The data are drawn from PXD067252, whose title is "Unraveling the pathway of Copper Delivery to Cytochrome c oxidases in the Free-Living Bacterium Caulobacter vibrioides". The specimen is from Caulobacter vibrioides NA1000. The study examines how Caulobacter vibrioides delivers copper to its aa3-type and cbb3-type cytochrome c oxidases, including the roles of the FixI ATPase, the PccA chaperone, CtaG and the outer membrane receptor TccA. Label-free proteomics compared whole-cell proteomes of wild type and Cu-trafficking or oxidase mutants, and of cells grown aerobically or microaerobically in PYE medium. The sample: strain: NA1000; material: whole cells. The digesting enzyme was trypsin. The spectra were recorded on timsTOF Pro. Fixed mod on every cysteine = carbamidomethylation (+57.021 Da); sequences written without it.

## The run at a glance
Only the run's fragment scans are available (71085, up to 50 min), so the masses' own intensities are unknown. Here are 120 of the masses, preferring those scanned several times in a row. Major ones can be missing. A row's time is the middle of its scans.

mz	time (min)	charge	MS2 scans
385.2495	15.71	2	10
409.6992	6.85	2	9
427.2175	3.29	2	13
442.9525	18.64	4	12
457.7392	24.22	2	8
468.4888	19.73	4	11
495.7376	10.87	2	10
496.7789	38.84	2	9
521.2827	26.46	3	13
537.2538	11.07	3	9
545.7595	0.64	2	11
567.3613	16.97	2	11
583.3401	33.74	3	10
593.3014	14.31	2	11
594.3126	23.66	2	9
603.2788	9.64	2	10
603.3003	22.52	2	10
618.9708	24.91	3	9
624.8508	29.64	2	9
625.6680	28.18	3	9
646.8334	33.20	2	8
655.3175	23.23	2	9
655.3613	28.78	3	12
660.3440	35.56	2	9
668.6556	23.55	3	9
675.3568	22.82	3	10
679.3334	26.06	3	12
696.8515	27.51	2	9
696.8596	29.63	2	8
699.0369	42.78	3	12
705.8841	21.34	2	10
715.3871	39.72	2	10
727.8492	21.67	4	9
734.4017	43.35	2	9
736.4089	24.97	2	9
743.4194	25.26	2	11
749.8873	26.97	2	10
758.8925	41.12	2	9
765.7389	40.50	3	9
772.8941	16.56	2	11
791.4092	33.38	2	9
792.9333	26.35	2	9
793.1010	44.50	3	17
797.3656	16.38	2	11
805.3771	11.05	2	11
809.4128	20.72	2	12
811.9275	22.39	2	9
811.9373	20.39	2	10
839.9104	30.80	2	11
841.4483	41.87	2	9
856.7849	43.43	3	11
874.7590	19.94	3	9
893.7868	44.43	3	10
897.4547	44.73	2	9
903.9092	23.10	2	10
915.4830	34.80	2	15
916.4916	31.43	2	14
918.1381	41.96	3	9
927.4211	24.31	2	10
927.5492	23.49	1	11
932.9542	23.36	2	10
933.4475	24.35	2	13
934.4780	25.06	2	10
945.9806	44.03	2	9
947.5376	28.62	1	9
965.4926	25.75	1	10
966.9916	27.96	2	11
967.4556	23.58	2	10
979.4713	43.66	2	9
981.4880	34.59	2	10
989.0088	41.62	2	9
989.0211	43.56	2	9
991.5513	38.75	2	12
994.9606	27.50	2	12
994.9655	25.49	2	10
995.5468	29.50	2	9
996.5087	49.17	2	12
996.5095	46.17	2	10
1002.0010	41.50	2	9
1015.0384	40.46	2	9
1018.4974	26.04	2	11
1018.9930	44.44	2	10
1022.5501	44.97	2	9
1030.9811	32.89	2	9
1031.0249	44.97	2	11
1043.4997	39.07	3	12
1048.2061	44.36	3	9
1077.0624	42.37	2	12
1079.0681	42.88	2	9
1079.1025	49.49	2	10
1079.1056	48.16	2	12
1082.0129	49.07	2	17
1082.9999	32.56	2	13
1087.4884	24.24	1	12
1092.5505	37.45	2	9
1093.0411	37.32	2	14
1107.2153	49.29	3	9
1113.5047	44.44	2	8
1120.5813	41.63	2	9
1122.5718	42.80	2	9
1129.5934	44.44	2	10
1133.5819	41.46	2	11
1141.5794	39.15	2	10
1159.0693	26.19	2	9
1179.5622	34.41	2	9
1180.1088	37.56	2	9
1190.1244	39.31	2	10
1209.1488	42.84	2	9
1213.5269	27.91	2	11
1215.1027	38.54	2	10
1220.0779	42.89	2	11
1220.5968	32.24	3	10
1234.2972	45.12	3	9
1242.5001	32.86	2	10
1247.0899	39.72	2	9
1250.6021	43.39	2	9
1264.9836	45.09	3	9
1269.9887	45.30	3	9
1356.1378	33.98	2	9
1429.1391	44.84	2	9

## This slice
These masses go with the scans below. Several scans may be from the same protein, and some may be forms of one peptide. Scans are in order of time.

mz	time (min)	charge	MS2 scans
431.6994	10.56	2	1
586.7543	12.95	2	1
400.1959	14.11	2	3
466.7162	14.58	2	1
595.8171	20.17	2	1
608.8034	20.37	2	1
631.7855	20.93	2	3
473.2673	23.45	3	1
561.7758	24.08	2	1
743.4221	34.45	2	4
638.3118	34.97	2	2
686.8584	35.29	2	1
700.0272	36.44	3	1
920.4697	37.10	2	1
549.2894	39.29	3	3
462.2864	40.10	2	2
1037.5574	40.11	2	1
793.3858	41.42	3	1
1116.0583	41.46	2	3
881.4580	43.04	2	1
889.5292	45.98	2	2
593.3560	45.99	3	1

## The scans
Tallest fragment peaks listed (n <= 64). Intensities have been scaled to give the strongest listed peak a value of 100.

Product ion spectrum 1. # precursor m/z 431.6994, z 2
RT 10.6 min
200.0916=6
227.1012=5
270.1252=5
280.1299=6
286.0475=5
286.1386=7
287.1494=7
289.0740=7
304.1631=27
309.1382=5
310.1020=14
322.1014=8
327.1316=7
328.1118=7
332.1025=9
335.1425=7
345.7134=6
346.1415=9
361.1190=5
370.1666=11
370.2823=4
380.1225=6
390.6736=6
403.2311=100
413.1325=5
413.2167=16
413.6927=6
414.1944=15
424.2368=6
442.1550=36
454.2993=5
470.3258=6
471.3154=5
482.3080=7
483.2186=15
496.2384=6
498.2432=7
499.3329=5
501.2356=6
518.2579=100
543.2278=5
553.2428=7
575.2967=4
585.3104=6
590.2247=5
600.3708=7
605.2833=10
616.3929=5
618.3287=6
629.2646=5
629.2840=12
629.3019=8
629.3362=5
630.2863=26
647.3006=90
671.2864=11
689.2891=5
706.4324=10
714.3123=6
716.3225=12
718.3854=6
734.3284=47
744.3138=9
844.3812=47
Interpreted peaks: 304.1631: y2+ +ER, 403.2311: y3+ +V, 518.2579: y4+ +D, 647.3006: y5+ +E, 734.3284: y6+ +S, 501.2356: y4-NH3+, 629.2840: y5-H2O+, 716.3225: y6-H2O+, 327.1316: b3-H2O+, 328.1118: b3-NH3+, 442.1550: b4-H2O+
Assignment: QSEDVER [99%]

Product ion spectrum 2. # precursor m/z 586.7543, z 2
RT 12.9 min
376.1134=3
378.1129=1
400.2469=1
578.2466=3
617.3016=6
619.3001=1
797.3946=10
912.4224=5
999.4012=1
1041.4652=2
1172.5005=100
Interpreted peaks: 797.3946: y6+, 912.4224: y7+ +D, 1041.4652: y8+ +E, 376.1134: b3+ +MED, 400.2469: y3-H2O+, 617.3016: y5-NH3+, 578.2466: p-NH3++, 1172.5005: p+
Assignment: MEDYSESRR [90%]

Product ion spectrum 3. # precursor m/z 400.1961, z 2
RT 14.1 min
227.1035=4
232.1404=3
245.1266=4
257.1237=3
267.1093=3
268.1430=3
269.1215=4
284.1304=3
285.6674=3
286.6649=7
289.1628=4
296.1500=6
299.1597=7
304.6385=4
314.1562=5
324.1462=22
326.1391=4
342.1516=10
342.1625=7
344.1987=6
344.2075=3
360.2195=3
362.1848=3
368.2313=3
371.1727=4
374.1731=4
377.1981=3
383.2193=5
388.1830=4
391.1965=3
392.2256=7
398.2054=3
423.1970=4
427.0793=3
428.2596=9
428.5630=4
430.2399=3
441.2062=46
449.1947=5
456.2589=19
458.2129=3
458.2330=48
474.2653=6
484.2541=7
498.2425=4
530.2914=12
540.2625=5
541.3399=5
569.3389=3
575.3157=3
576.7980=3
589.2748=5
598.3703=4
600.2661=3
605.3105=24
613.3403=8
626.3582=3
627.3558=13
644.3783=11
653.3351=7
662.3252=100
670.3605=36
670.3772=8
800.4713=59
Interpreted peaks: 232.1404: y2+ +GR, 458.2330: y4+ +PE, 605.3105: y5+ +F, 662.3252: y6+ +G, 342.1516: b3+ +HGF, 441.2062: y4-NH3+, 324.1462: b3-H2O+, 314.1562: a3+, 391.1965: p-H2O++, 227.1035: internal PE, 245.1266: internal FP, 374.1731: internal FPE
Assignment: HGFPEGR [90%]

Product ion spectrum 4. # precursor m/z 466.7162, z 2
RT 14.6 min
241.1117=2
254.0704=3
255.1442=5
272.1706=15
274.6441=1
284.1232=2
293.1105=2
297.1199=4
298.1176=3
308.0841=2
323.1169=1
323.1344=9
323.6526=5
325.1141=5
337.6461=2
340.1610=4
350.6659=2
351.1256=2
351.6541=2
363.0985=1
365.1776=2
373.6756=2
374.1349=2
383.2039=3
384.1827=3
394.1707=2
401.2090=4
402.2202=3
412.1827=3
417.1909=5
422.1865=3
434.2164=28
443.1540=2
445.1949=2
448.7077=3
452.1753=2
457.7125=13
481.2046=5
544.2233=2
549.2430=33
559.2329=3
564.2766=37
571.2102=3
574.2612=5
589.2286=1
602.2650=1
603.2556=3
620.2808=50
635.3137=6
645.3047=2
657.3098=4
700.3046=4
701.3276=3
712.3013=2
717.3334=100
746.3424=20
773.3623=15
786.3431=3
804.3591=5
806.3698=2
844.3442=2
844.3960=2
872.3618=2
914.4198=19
Interpreted peaks: 434.2164: y3+ +QMR, 549.2430: y4+ +D, 620.2808: y5+ +A, 717.3334: y6+ +P, 804.3591: y7+ +S, 384.1827: b4+, 417.1909: y3-NH3+, 602.2650: y5-H2O+, 603.2556: y5-NH3+, 700.3046: y6-NH3+, 394.1707: y7-NH3++, 481.2046: b5-H2O+, 457.7125: p-H2O++, 284.1232: internal PAD, 412.1827: internal PADQ
Assignment: QSPADQMR [99%]

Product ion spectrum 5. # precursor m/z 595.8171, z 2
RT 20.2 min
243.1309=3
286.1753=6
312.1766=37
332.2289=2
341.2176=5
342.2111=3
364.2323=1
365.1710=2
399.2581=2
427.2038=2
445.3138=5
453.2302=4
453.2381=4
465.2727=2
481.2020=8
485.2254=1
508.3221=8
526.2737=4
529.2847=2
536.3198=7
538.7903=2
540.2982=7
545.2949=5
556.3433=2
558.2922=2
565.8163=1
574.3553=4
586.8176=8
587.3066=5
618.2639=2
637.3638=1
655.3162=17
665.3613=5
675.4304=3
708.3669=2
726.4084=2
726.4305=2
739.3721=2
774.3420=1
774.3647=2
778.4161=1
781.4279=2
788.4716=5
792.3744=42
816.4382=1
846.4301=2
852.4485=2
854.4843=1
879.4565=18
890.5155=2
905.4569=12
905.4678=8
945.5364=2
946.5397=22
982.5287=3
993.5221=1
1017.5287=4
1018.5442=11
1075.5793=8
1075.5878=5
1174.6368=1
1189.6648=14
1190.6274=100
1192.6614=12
Interpreted peaks: 312.1766: y2+ +HR, 427.2038: y3+ +D, 526.2737: y4+ +V, 655.3162: y5+ +E, 792.3744: y6+ +H, 905.4569: y7+ +L, 453.2302: y7++, 1018.5442: y8+ +L, 545.2949: y9++ +A, 286.1753: b3+ +TAL, 399.2581: b4+ +L, 536.3198: b5+ +H, 665.3613: b6+ +E, 879.4565: b8+ +VD, 774.3647: y6-H2O+, 508.3221: a5+, 637.3638: a6+, 586.8176: p-H2O++, 587.3066: p-NH3++, 1190.6274: p+, 364.2323: internal LLH, 481.2020: internal HEVD
Assignment: TALLHEVDHR [99%]
Looks chimeric with: LEGTNVELGKK [z=2] - 332.2289: y3+, 445.3138: y4+, 574.3553: y5+, 945.5364: y9+

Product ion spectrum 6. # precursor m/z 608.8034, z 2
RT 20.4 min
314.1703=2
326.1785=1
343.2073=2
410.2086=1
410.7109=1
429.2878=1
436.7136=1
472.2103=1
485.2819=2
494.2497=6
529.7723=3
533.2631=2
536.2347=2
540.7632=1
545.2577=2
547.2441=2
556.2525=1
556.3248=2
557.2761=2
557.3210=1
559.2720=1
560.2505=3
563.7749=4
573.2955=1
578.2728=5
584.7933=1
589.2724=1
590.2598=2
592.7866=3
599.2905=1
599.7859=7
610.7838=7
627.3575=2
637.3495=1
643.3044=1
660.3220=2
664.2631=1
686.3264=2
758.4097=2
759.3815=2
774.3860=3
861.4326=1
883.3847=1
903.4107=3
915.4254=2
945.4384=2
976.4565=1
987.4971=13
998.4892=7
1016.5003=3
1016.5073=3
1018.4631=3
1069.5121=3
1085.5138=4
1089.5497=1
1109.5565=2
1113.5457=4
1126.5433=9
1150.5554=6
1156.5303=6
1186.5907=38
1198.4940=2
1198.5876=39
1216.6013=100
Interpreted peaks: nothing assigned
Assignment: no reliable match

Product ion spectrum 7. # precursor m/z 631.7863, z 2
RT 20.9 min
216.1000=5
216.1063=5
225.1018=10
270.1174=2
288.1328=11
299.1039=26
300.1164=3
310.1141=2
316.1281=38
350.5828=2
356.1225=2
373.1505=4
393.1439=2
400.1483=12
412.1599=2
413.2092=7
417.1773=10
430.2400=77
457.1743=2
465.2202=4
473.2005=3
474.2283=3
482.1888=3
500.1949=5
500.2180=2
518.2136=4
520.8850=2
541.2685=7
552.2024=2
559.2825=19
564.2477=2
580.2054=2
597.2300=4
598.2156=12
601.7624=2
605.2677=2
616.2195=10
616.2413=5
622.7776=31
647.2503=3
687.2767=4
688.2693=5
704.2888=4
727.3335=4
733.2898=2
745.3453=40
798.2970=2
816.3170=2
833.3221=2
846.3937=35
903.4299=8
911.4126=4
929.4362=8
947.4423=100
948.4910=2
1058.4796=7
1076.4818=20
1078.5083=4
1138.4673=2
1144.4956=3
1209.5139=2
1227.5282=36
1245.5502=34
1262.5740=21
Interpreted peaks: 430.2400: y4+, 559.2825: y5+ +E, 745.3453: y7+ +DA, 846.3937: y8+ +T, 947.4423: y9+ +T, 474.2283: y9++, 1076.4818: y10+ +E, 316.1281: b2+ +WE, 417.1773: b3+ +T, 704.2888: b6+ +TDA, 833.3221: b7+ +E, 413.2092: y4-NH3+, 541.2685: y5-H2O+, 727.3335: y7-H2O+, 929.4362: y9-H2O+, 465.2202: y9-H2O++, 1058.4796: y10-H2O+, 500.2180: b4-H2O+, 288.1328: a2+, 622.7776: p-H2O++
Assignment: WETTDAEPGTR [99%]

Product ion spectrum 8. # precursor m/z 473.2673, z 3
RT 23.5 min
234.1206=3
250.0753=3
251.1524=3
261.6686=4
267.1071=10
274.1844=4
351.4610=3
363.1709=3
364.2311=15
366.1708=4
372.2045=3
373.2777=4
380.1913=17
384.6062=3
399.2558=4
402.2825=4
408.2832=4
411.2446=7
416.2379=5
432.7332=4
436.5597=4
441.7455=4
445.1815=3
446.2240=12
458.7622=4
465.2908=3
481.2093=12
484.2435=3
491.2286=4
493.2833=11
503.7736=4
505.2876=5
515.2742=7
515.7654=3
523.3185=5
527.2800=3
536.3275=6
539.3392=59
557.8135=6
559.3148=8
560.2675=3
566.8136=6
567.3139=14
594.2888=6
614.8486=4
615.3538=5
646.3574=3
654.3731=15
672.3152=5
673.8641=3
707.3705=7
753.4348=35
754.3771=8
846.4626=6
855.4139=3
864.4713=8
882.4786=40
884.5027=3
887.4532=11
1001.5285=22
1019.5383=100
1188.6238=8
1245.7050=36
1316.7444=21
Compared with scan 5, the neutral mass is about 227.16 Da heavier. Shared peaks include scan 5's b4+. Shifted by that mass: scan 5's y2+ to 539.3392 (y4+ here), y3+ to 654.3731 (y5+ here), y4+ to 753.4348 (y6+ here), y5+ to 882.4786 (y7+ here), y6+ to 1019.5383 (y8+ here).
Interpreted peaks: 402.2825: y3+ +RVK, 539.3392: y4+ +H, 654.3731: y5+ +D, 753.4348: y6+ +V, 882.4786: y7+ +E, 441.7455: y7++, 1019.5383: y8+ +H, 566.8136: y9++ +L, 1245.7050: y10+ +L, 1316.7444: y11+ +A, 399.2558: b4+, 864.4713: y7-H2O+, 432.7332: y7-H2O++, 1001.5285: y8-H2O+, 557.8135: y9-H2O++, 614.8486: y10-NH3++, 251.1524: internal LH, 267.1071: internal HE, 364.2311: internal LLH, 380.1913: internal LHE, 615.3538: y10-NH3++ isotope
Assignment: TALLHEVDHRVK [99%]

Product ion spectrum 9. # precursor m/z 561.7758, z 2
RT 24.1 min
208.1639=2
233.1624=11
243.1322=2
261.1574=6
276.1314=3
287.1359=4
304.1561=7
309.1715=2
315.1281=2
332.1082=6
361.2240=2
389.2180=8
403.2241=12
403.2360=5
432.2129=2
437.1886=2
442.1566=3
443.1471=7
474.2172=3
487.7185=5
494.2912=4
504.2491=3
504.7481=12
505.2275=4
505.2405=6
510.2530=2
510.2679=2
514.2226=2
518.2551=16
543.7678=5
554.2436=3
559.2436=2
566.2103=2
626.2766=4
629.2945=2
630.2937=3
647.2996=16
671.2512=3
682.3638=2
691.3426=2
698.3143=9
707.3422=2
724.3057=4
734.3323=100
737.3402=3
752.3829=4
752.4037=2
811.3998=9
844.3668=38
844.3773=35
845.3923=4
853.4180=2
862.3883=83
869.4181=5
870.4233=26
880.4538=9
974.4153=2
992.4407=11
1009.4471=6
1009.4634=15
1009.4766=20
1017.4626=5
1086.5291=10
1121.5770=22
Compared with scan 1, the neutral mass is about 260.15 Da heavier. The peaks in common include that scan's y2+, y3+, y4+, y5+ and y6+.
Interpreted peaks: 304.1561: y2+ +ER, 403.2241: y3+ +V, 518.2551: y4+ +D, 647.2996: y5+ +E, 734.3323: y6+ +S, 862.3883: y7+ +Q, 1009.4634: y8+ +F, 505.2275: y8++, 261.1574: b2+ +LF, 389.2180: b3+ +Q, 287.1359: y2-NH3+, 629.2945: y5-H2O+, 844.3773: y7-H2O+, 992.4407: y8-NH3+, 233.1624: a2+, 361.2240: a3+, 276.1314: internal FQ, 332.1082: internal SED
Assignment: LFQSEDVER [99%]

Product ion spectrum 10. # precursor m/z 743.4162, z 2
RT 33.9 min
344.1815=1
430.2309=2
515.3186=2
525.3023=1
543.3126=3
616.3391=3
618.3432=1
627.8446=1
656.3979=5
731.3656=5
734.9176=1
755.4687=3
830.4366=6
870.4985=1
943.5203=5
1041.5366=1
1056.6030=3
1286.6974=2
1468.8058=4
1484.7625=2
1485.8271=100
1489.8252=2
Interpreted peaks: 616.3391: y6+, 731.3656: y7+ +D, 830.4366: y8+ +V, 943.5203: y9+ +L, 1056.6030: y10+ +L, 1286.6974: y12+ +TE, 430.2309: b4+, 543.3126: b5+ +L, 656.3979: b6+ +L, 755.4687: b7+ +V, 870.4985: b8+ +D, 525.3023: b5-H2O+, 515.3186: a5+, 1485.8271: p+, 344.1815: internal TEL
Assignment: KATELLVDEVAAAR [90%]

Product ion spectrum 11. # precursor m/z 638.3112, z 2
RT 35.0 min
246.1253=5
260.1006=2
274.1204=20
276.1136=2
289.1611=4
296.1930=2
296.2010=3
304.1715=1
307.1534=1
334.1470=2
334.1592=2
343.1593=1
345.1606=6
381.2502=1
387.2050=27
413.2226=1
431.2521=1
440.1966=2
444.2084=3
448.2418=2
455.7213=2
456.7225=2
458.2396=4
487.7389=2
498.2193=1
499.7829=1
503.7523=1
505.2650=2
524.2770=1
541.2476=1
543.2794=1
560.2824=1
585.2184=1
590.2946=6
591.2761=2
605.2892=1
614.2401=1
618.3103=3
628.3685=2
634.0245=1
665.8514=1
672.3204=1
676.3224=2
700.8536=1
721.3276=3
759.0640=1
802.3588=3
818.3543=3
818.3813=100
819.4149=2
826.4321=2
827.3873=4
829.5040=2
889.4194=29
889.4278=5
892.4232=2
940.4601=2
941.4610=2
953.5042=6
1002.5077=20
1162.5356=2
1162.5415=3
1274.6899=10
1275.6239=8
Interpreted peaks: 289.1611: y2+ +NR, 590.2946: y5+ +VSD, 721.3276: y6+ +M, 818.3813: y7+ +P, 889.4194: y8+ +A, 1002.5077: y9+ +L, 1162.5356: y10+ +C, 274.1204: b2+ +LC, 387.2050: b3+ +L, 458.2396: b4+ +A, 246.1253: a2+, 1275.6239: p+, 345.1606: internal CLA, 413.2226: internal LAPM
Assignment: LCLAPMVSDNR [99%]

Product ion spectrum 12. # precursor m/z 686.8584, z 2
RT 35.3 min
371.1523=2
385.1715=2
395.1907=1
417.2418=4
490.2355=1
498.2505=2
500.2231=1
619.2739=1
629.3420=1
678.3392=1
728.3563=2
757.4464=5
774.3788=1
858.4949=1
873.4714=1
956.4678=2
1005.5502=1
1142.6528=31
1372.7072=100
Interpreted peaks: 417.2418: y3+ +LER, 873.4714: y7+, 1142.6528: y9+ +IR, 629.3420: y10++ +D, 728.3563: b6+, 956.4678: b8+ +LD, 678.3392: p-NH3++, 1372.7072: p+
Assignment: DDIRVELDLER [99%]

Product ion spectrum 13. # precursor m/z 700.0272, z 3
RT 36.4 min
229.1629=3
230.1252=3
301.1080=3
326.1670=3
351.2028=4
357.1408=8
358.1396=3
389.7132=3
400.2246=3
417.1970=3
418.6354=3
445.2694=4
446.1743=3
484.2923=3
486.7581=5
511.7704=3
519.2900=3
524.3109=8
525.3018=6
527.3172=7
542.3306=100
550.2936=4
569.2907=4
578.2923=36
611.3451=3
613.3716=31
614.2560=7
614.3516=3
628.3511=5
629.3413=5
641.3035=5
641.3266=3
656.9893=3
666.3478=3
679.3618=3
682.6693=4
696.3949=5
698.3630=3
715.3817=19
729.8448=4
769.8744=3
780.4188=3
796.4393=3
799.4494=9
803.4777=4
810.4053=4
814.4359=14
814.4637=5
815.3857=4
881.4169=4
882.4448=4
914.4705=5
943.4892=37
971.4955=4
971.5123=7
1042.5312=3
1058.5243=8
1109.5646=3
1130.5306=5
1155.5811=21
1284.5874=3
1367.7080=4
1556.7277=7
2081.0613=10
Interpreted peaks: 445.2694: y4+, 542.3306: y5+ +P, 613.3716: y6+ +A, 799.4494: y7+ +W, 400.2246: y7++, 914.4705: y8+ +D, 971.4955: y9+ +G, 1058.5243: y10+ +S, 1155.5811: y11+ +P, 578.2923: y11++, 628.3511: b6+, 715.3817: b7+ +S, 814.4359: b8+ +V, 943.4892: b9+ +E, 1556.7277: b15+, 525.3018: y5-NH3+, 569.2907: y11-H2O++, 882.4448: y17-H2O++, 698.3630: b7-NH3+, 796.4393: b8-H2O+, 511.7704: b10-H2O++, 1109.5646: b11-H2O+, 641.3035: b13-H2O++, 769.8744: b15-H2O++, 357.1408: internal PSGD, 417.1970: internal TSVE, 614.2560: internal PSGDWA
Assignment: MKGPLTSVEPSGDWAPGLQK [99%]

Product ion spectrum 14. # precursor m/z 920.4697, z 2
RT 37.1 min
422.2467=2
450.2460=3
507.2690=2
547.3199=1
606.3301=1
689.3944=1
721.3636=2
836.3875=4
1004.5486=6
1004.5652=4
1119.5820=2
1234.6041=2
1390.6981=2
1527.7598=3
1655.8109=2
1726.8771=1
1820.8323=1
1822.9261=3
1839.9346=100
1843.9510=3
Interpreted peaks: 547.3199: y5+, 689.3944: y7+ +AA, 1004.5486: y10+ +PFA, 1119.5820: y11+ +D, 1234.6041: y12+ +D, 1390.6981: y14+ +GV, 1527.7598: y15+ +H, 1655.8109: y17+ +AG, 450.2460: b5+, 507.2690: b6+ +G, 606.3301: b7+ +V, 721.3636: b8+ +D, 836.3875: b9+ +D, 1839.9346: p+
Assignment: LAAGHGVDDPFAAAISATR [99%]

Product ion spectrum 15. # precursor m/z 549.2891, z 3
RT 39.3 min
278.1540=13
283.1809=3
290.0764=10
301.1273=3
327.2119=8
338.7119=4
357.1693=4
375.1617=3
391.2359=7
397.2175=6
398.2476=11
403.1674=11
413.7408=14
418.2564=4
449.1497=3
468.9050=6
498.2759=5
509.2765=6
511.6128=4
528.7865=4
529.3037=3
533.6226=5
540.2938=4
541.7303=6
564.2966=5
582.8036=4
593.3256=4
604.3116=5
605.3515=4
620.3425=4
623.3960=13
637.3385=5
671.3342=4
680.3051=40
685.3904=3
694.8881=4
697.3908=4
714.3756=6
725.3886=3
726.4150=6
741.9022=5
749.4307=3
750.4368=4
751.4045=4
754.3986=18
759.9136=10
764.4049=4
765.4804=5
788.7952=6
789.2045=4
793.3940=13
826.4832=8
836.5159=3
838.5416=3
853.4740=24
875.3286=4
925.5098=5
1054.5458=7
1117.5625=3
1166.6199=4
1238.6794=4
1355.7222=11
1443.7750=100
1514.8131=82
Interpreted peaks: 278.1540: y2+ +MK, 391.2359: y3+ +I, 680.3051: y5+ +CE, 793.3940: y6+ +I, 1117.5625: y10+, 637.3385: y11++ +R, 1443.7750: y13+ +GL, 1514.8131: y14+ +A, 697.3908: b7+, 754.3986: b8+ +G, 853.4740: b9+ +V, 327.2119: internal GLR, 398.2476: internal AGLR
Assignment: MAGLRPAGVICEIMK [99%]

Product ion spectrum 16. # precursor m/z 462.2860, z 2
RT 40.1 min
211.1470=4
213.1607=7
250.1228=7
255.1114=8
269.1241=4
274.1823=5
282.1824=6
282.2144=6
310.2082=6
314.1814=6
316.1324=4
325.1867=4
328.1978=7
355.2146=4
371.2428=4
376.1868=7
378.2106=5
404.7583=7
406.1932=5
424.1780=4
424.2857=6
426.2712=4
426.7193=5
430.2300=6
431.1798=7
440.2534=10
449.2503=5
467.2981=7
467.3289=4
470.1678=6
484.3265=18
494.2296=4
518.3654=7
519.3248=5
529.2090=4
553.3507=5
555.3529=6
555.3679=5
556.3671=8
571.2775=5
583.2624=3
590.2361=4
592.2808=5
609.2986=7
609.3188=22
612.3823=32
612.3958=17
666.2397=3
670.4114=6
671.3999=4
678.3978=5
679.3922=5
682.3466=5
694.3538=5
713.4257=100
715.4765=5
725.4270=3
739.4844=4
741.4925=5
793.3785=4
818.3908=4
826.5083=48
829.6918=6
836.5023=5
Interpreted peaks: 274.1823: y2+ +VR, 484.3265: y4+ +PL, 555.3679: y5+ +A, 612.3823: y6+ +G, 713.4257: y7+ +T, 826.5083: y8+ +L, 211.1470: b2+ +PL, 440.2534: b5+ +TGA, 467.2981: y4-NH3+, 404.7583: y8-H2O++, 213.1607: internal LV, 282.1824: internal APL
Assignment: PLTGAPLVR [99%]

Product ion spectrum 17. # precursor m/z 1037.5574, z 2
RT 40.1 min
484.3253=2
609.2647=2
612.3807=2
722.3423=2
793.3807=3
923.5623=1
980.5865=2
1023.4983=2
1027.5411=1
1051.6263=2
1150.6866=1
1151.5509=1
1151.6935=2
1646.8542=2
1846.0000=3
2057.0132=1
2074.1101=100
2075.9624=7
Interpreted peaks: 484.3253: y4+, 612.3807: y6+ +GA, 923.5623: y9+ +PLT, 980.5865: y10+ +G, 1051.6263: y11+ +A, 1150.6866: y12+ +V, 1846.0000: y19+, 609.2647: b6+, 722.3423: b7+ +L, 793.3807: b8+ +A, 1023.4983: b10+ +MV, 1151.5509: b12+ +AG, 2074.1101: p+, 1151.6935: y12+ isotope
Assignment: IDGGEHLAMVAGPLTGAPLVR [99%]

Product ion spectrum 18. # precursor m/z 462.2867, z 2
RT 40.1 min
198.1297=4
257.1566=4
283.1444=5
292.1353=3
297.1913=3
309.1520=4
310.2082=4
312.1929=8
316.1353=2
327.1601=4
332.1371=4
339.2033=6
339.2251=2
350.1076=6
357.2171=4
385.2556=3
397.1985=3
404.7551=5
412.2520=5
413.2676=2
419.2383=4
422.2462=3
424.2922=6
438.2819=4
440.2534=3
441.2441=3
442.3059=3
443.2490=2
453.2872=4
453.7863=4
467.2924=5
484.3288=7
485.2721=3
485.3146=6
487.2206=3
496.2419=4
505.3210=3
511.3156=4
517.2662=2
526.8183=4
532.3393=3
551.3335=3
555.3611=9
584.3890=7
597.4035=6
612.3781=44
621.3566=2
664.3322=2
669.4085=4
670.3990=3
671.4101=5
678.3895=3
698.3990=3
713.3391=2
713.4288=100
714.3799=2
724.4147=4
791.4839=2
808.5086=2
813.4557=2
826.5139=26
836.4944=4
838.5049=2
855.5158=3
Same precursor as scan 16 and at about the same time. Shared peaks include that scan's b5+, y4+, y5+, y6+, y7+ and y8+.
Interpreted peaks: 484.3288: y4+, 555.3611: y5+ +A, 612.3781: y6+ +G, 713.4288: y7+ +T, 357.2171: y7++, 826.5139: y8+ +L, 312.1929: b3+ +PLT, 440.2534: b5+ +GA, 257.1566: y2-NH3+, 467.2924: y4-NH3+, 808.5086: y8-H2O+, 404.7551: y8-H2O++, 422.2462: b5-H2O+, 412.2520: a5+, 453.2872: p-H2O++, 339.2033: internal GAPL, 453.7863: p-H2O++ isotope
Assignment: PLTGAPLVR [99%]

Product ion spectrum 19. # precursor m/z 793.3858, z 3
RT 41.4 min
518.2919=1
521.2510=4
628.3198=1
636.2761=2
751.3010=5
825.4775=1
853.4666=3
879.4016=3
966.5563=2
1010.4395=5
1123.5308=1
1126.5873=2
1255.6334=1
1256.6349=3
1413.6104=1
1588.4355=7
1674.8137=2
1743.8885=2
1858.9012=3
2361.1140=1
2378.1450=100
Relative to scan 15, the neutral mass is about 732.29 Da heavier. Shared peaks include scan 15's b9+. Moved by the same mass: that scan's y2+ to 1010.4395 (y9+ here), y3+ to 1123.5308 (y10+ here).
Interpreted peaks: 521.2510: y5+, 636.2761: y6+ +D, 751.3010: y7+ +D, 879.4016: y8+ +K, 1010.4395: y9+ +M, 1123.5308: y10+ +I, 853.4666: b9+, 966.5563: b10+ +I, 1126.5873: b11+ +C, 1255.6334: b12+ +E, 628.3198: b12++, 825.4775: a9+, 2378.1450: p+
Assignment: MAGLRPAGVICEIMKDDGSMAR [90%]

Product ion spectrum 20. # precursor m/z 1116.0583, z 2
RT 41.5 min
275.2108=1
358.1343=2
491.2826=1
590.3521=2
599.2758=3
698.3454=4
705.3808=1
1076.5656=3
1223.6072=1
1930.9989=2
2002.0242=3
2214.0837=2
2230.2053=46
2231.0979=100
Interpreted peaks: 275.2108: y2+ +KK, 491.2826: y4+ +TD, 590.3521: y5+ +V, 705.3808: y6+ +D, 1076.5656: y10+, 1223.6072: y11+ +F, 1930.9989: y17+, 2002.0242: y18+ +A, 358.1343: b4+, 599.2758: b6+ +QL, 698.3454: b7+ +V, 2231.0979: p+
Assignment: NDAGQLVYFFGSQVDVTDKK [90%]

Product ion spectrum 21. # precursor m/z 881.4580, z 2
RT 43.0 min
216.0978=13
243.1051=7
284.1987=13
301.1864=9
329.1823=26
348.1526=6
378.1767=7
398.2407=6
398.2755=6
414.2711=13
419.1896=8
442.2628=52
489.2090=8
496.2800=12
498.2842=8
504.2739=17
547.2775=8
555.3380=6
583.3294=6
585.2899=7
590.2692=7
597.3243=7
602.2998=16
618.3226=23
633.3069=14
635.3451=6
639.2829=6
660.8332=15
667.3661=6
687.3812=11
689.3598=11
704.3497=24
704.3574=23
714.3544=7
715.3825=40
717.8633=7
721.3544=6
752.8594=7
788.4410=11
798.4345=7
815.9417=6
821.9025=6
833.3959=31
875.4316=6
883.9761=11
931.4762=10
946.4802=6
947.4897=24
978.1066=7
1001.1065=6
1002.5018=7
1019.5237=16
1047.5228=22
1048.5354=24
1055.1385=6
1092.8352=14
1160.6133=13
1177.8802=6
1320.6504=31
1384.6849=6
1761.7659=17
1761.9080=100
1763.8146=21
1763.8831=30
Interpreted peaks: 504.2739: y4+, 704.3574: y6+ +AE, 833.3959: y7+ +E, 946.4802: y8+ +L, 1047.5228: y9+ +T, 1160.6133: y10+ +L, 1320.6504: y11+ +C, 660.8332: y11++, 216.0978: b3+ +ASG, 329.1823: b4+ +L, 442.2628: b5+ +I, 602.2998: b6+ +C, 715.3825: b7+ +L, 301.1864: a4+, 414.2711: a5+, 687.3812: a7+, 1761.9080: p+, 284.1987: internal GLI, 1048.5354: y9+ isotope
Assignment: ASGLICLTLEAETIDR [99%]

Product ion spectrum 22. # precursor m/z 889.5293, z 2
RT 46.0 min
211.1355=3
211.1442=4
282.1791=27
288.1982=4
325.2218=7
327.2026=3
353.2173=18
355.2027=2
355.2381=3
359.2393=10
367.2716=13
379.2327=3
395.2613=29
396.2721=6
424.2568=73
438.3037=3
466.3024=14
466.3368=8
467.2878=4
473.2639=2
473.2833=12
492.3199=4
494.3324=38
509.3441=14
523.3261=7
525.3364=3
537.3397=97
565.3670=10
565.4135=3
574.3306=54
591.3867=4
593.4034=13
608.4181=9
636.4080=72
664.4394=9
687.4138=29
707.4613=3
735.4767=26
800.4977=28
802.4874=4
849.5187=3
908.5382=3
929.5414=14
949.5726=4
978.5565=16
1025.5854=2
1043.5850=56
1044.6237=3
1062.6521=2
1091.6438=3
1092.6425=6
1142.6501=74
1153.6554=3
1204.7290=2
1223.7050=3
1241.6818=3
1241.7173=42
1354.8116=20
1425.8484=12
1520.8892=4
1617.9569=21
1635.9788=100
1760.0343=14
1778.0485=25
Interpreted peaks: 359.2393: y3+ +ALR, 473.2833: y4+ +N, 574.3306: y5+ +T, 687.4138: y6+ +L, 800.4977: y7+ +L, 929.5414: y8+ +E, 1043.5850: y9+ +N, 1142.6501: y10+ +V, 1241.7173: y11+ +V, 1354.8116: y12+ +L, 1425.8484: y13+ +A, 1635.9788: y15+ +PL, 353.2173: b4+, 424.2568: b5+ +A, 537.3397: b6+ +L, 636.4080: b7+ +V, 735.4767: b8+ +V, 849.5187: b9+ +N, 978.5565: b10+ +E, 1091.6438: b11+ +L, 1204.7290: b12+ +L, 1223.7050: y11-H2O+, 1617.9569: y15-H2O+, 325.2218: a4+, 509.3441: a6+, 1778.0485: p+, 211.1442: internal PL, 282.1791: internal APL, 494.3324: internal PLALV, 593.4034: internal PLALVV
Assignment: AAPLALVVNELLTNALR [99%]

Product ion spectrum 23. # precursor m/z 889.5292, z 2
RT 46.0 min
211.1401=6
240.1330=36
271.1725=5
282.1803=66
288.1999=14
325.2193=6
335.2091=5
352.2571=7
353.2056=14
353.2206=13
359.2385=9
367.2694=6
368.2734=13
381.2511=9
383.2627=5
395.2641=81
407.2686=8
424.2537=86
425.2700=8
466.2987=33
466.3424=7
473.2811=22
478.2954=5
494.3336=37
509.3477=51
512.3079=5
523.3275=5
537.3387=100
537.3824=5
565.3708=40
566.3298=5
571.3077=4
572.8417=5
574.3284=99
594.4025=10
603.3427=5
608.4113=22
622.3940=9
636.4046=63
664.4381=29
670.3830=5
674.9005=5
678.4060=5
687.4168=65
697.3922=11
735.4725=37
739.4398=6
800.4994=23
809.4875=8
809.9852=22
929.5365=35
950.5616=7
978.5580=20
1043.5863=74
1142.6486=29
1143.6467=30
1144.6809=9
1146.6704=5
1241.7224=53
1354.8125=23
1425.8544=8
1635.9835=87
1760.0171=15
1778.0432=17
The same precursor as scan 22 and at about the same time. Shared peaks include scan 22's y7+, y8+, y9+, y10+, y11+, y12+, y13+ and y15+.
Interpreted peaks: 288.1999: y2+ +LR, 359.2385: y3+ +A, 473.2811: y4+ +N, 574.3284: y5+ +T, 687.4168: y6+ +L, 800.4994: y7+ +L, 929.5365: y8+ +E, 1043.5863: y9+ +N, 1142.6486: y10+ +V, 1241.7224: y11+ +V, 1354.8125: y12+ +L, 1425.8544: y13+ +A, 1635.9835: y15+ +PL, 240.1330: b3+ +AAP, 353.2206: b4+ +L, 424.2537: b5+ +A, 537.3387: b6+ +L, 636.4046: b7+ +V, 735.4725: b8+ +V, 978.5580: b10+ +NE, 271.1725: y2-NH3+, 670.3830: y6-NH3+, 809.4875: y15-H2O++, 809.9852: y15-NH3++, 335.2091: b4-H2O+, 325.2193: a4+, 608.4113: a7+, 950.5616: a10+, 1778.0432: p+, 282.1803: internal APL, 383.2627: internal ALVV, 395.2641: internal PLAL, 494.3336: internal PLALV, 1143.6467: y10+ isotope
Assignment: AAPLALVVNELLTNALR [99%]

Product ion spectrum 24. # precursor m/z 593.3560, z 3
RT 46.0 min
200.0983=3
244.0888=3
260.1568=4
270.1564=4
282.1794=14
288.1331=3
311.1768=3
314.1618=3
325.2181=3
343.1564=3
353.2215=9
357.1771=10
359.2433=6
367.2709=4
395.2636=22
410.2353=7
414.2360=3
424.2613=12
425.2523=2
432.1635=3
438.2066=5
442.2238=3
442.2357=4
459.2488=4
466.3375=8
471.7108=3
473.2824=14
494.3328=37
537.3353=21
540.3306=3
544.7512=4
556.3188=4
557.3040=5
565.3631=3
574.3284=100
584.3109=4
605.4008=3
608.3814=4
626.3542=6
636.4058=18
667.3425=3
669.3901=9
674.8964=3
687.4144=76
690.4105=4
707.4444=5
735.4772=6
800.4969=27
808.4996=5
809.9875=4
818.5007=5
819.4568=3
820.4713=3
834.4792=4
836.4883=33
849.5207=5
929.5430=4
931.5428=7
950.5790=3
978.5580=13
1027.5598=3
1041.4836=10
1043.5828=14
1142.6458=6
The same neutral mass as scan 22, at another charge and at about the same time. Shared peaks include that scan's y3+, y4+, y5+, y6+, y7+, y8+, y9+ and y10+.
Interpreted peaks: 359.2433: y3+ +ALR, 473.2824: y4+ +N, 574.3284: y5+ +T, 687.4144: y6+ +L, 800.4969: y7+ +L, 929.5430: y8+ +E, 1043.5828: y9+ +N, 1142.6458: y10+ +V, 818.5007: y15++, 353.2215: b4+, 424.2613: b5+ +A, 537.3353: b6+ +L, 636.4058: b7+ +V, 735.4772: b8+ +V, 849.5207: b9+ +N, 978.5580: b10+ +E, 556.3188: y5-H2O+, 557.3040: y5-NH3+, 669.3901: y12-NH3++, 809.9875: y15-NH3++, 282.1794: internal APL, 357.1771: internal NEL, 395.2636: internal PLAL, 494.3328: internal PLALV
Assignment: AAPLALVVNELLTNALR [99%]

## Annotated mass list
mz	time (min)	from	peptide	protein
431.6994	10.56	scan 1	QSEDVER	lovK
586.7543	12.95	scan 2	MEDYSESRR	lovK
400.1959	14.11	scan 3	HGFPEGR	lovK
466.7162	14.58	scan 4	QSPADQMR	GntR family transcriptional regulator (A0A0H3C4Y8)
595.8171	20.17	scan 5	TALLHEVDHR	lovK
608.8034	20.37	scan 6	not assigned	-
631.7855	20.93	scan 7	WETTDAEPGTR	lovK
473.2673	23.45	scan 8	TALLHEVDHRVK	lovK
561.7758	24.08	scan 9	LFQSEDVER	lovK
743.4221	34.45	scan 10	KATELLVDEVAAAR	ribA
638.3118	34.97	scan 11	LCLAPMVSDNR	ribA
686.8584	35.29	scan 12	DDIRVELDLER	lovK
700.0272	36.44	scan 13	MKGPLTSVEPSGDWAPGLQK	GntR family transcriptional regulator (A0A0H3C4Y8)
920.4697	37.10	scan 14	LAAGHGVDDPFAAAISATR	lovK
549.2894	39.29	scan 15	MAGLRPAGVICEIMK	ribA
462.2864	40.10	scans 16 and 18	PLTGAPLVR	ribA
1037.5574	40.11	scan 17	IDGGEHLAMVAGPLTGAPLVR	ribA
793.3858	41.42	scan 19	MAGLRPAGVICEIMKDDGSMAR	ribA
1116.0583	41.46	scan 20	NDAGQLVYFFGSQVDVTDKK	lovK
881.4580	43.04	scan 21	ASGLICLTLEAETIDR	ribA
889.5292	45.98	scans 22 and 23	AAPLALVVNELLTNALR	lovK
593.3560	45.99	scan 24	AAPLALVVNELLTNALR	lovK

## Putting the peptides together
- Scans 1, 2, 3, 5, 7, 8, 9, 12, 14, 20, 22, 23 and 24: 11 peptides of Photosensory histidine protein kinase LovK (lovK, A0A0H3C379). These scans cover residues 1-9, 14-32, 121-140, 172-183, 226-234, 255-265, 273-296 and 347-357 of its 368 residues.
- Scans 4 and 13: 2 peptides of GntR family transcriptional regulator (CCNA_00928, A0A0H3C4Y8). These scans cover residues 1-20 and 180-187 of its 224 residues.
- Scans 10, 11, 15, 16, 17, 18, 19 and 21: 7 peptides of Multifunctional fusion protein (ribA, A0A0H3C6U2). These scans cover residues 50-76, 151-172, 198-211 and 230-250 of its 400 residues.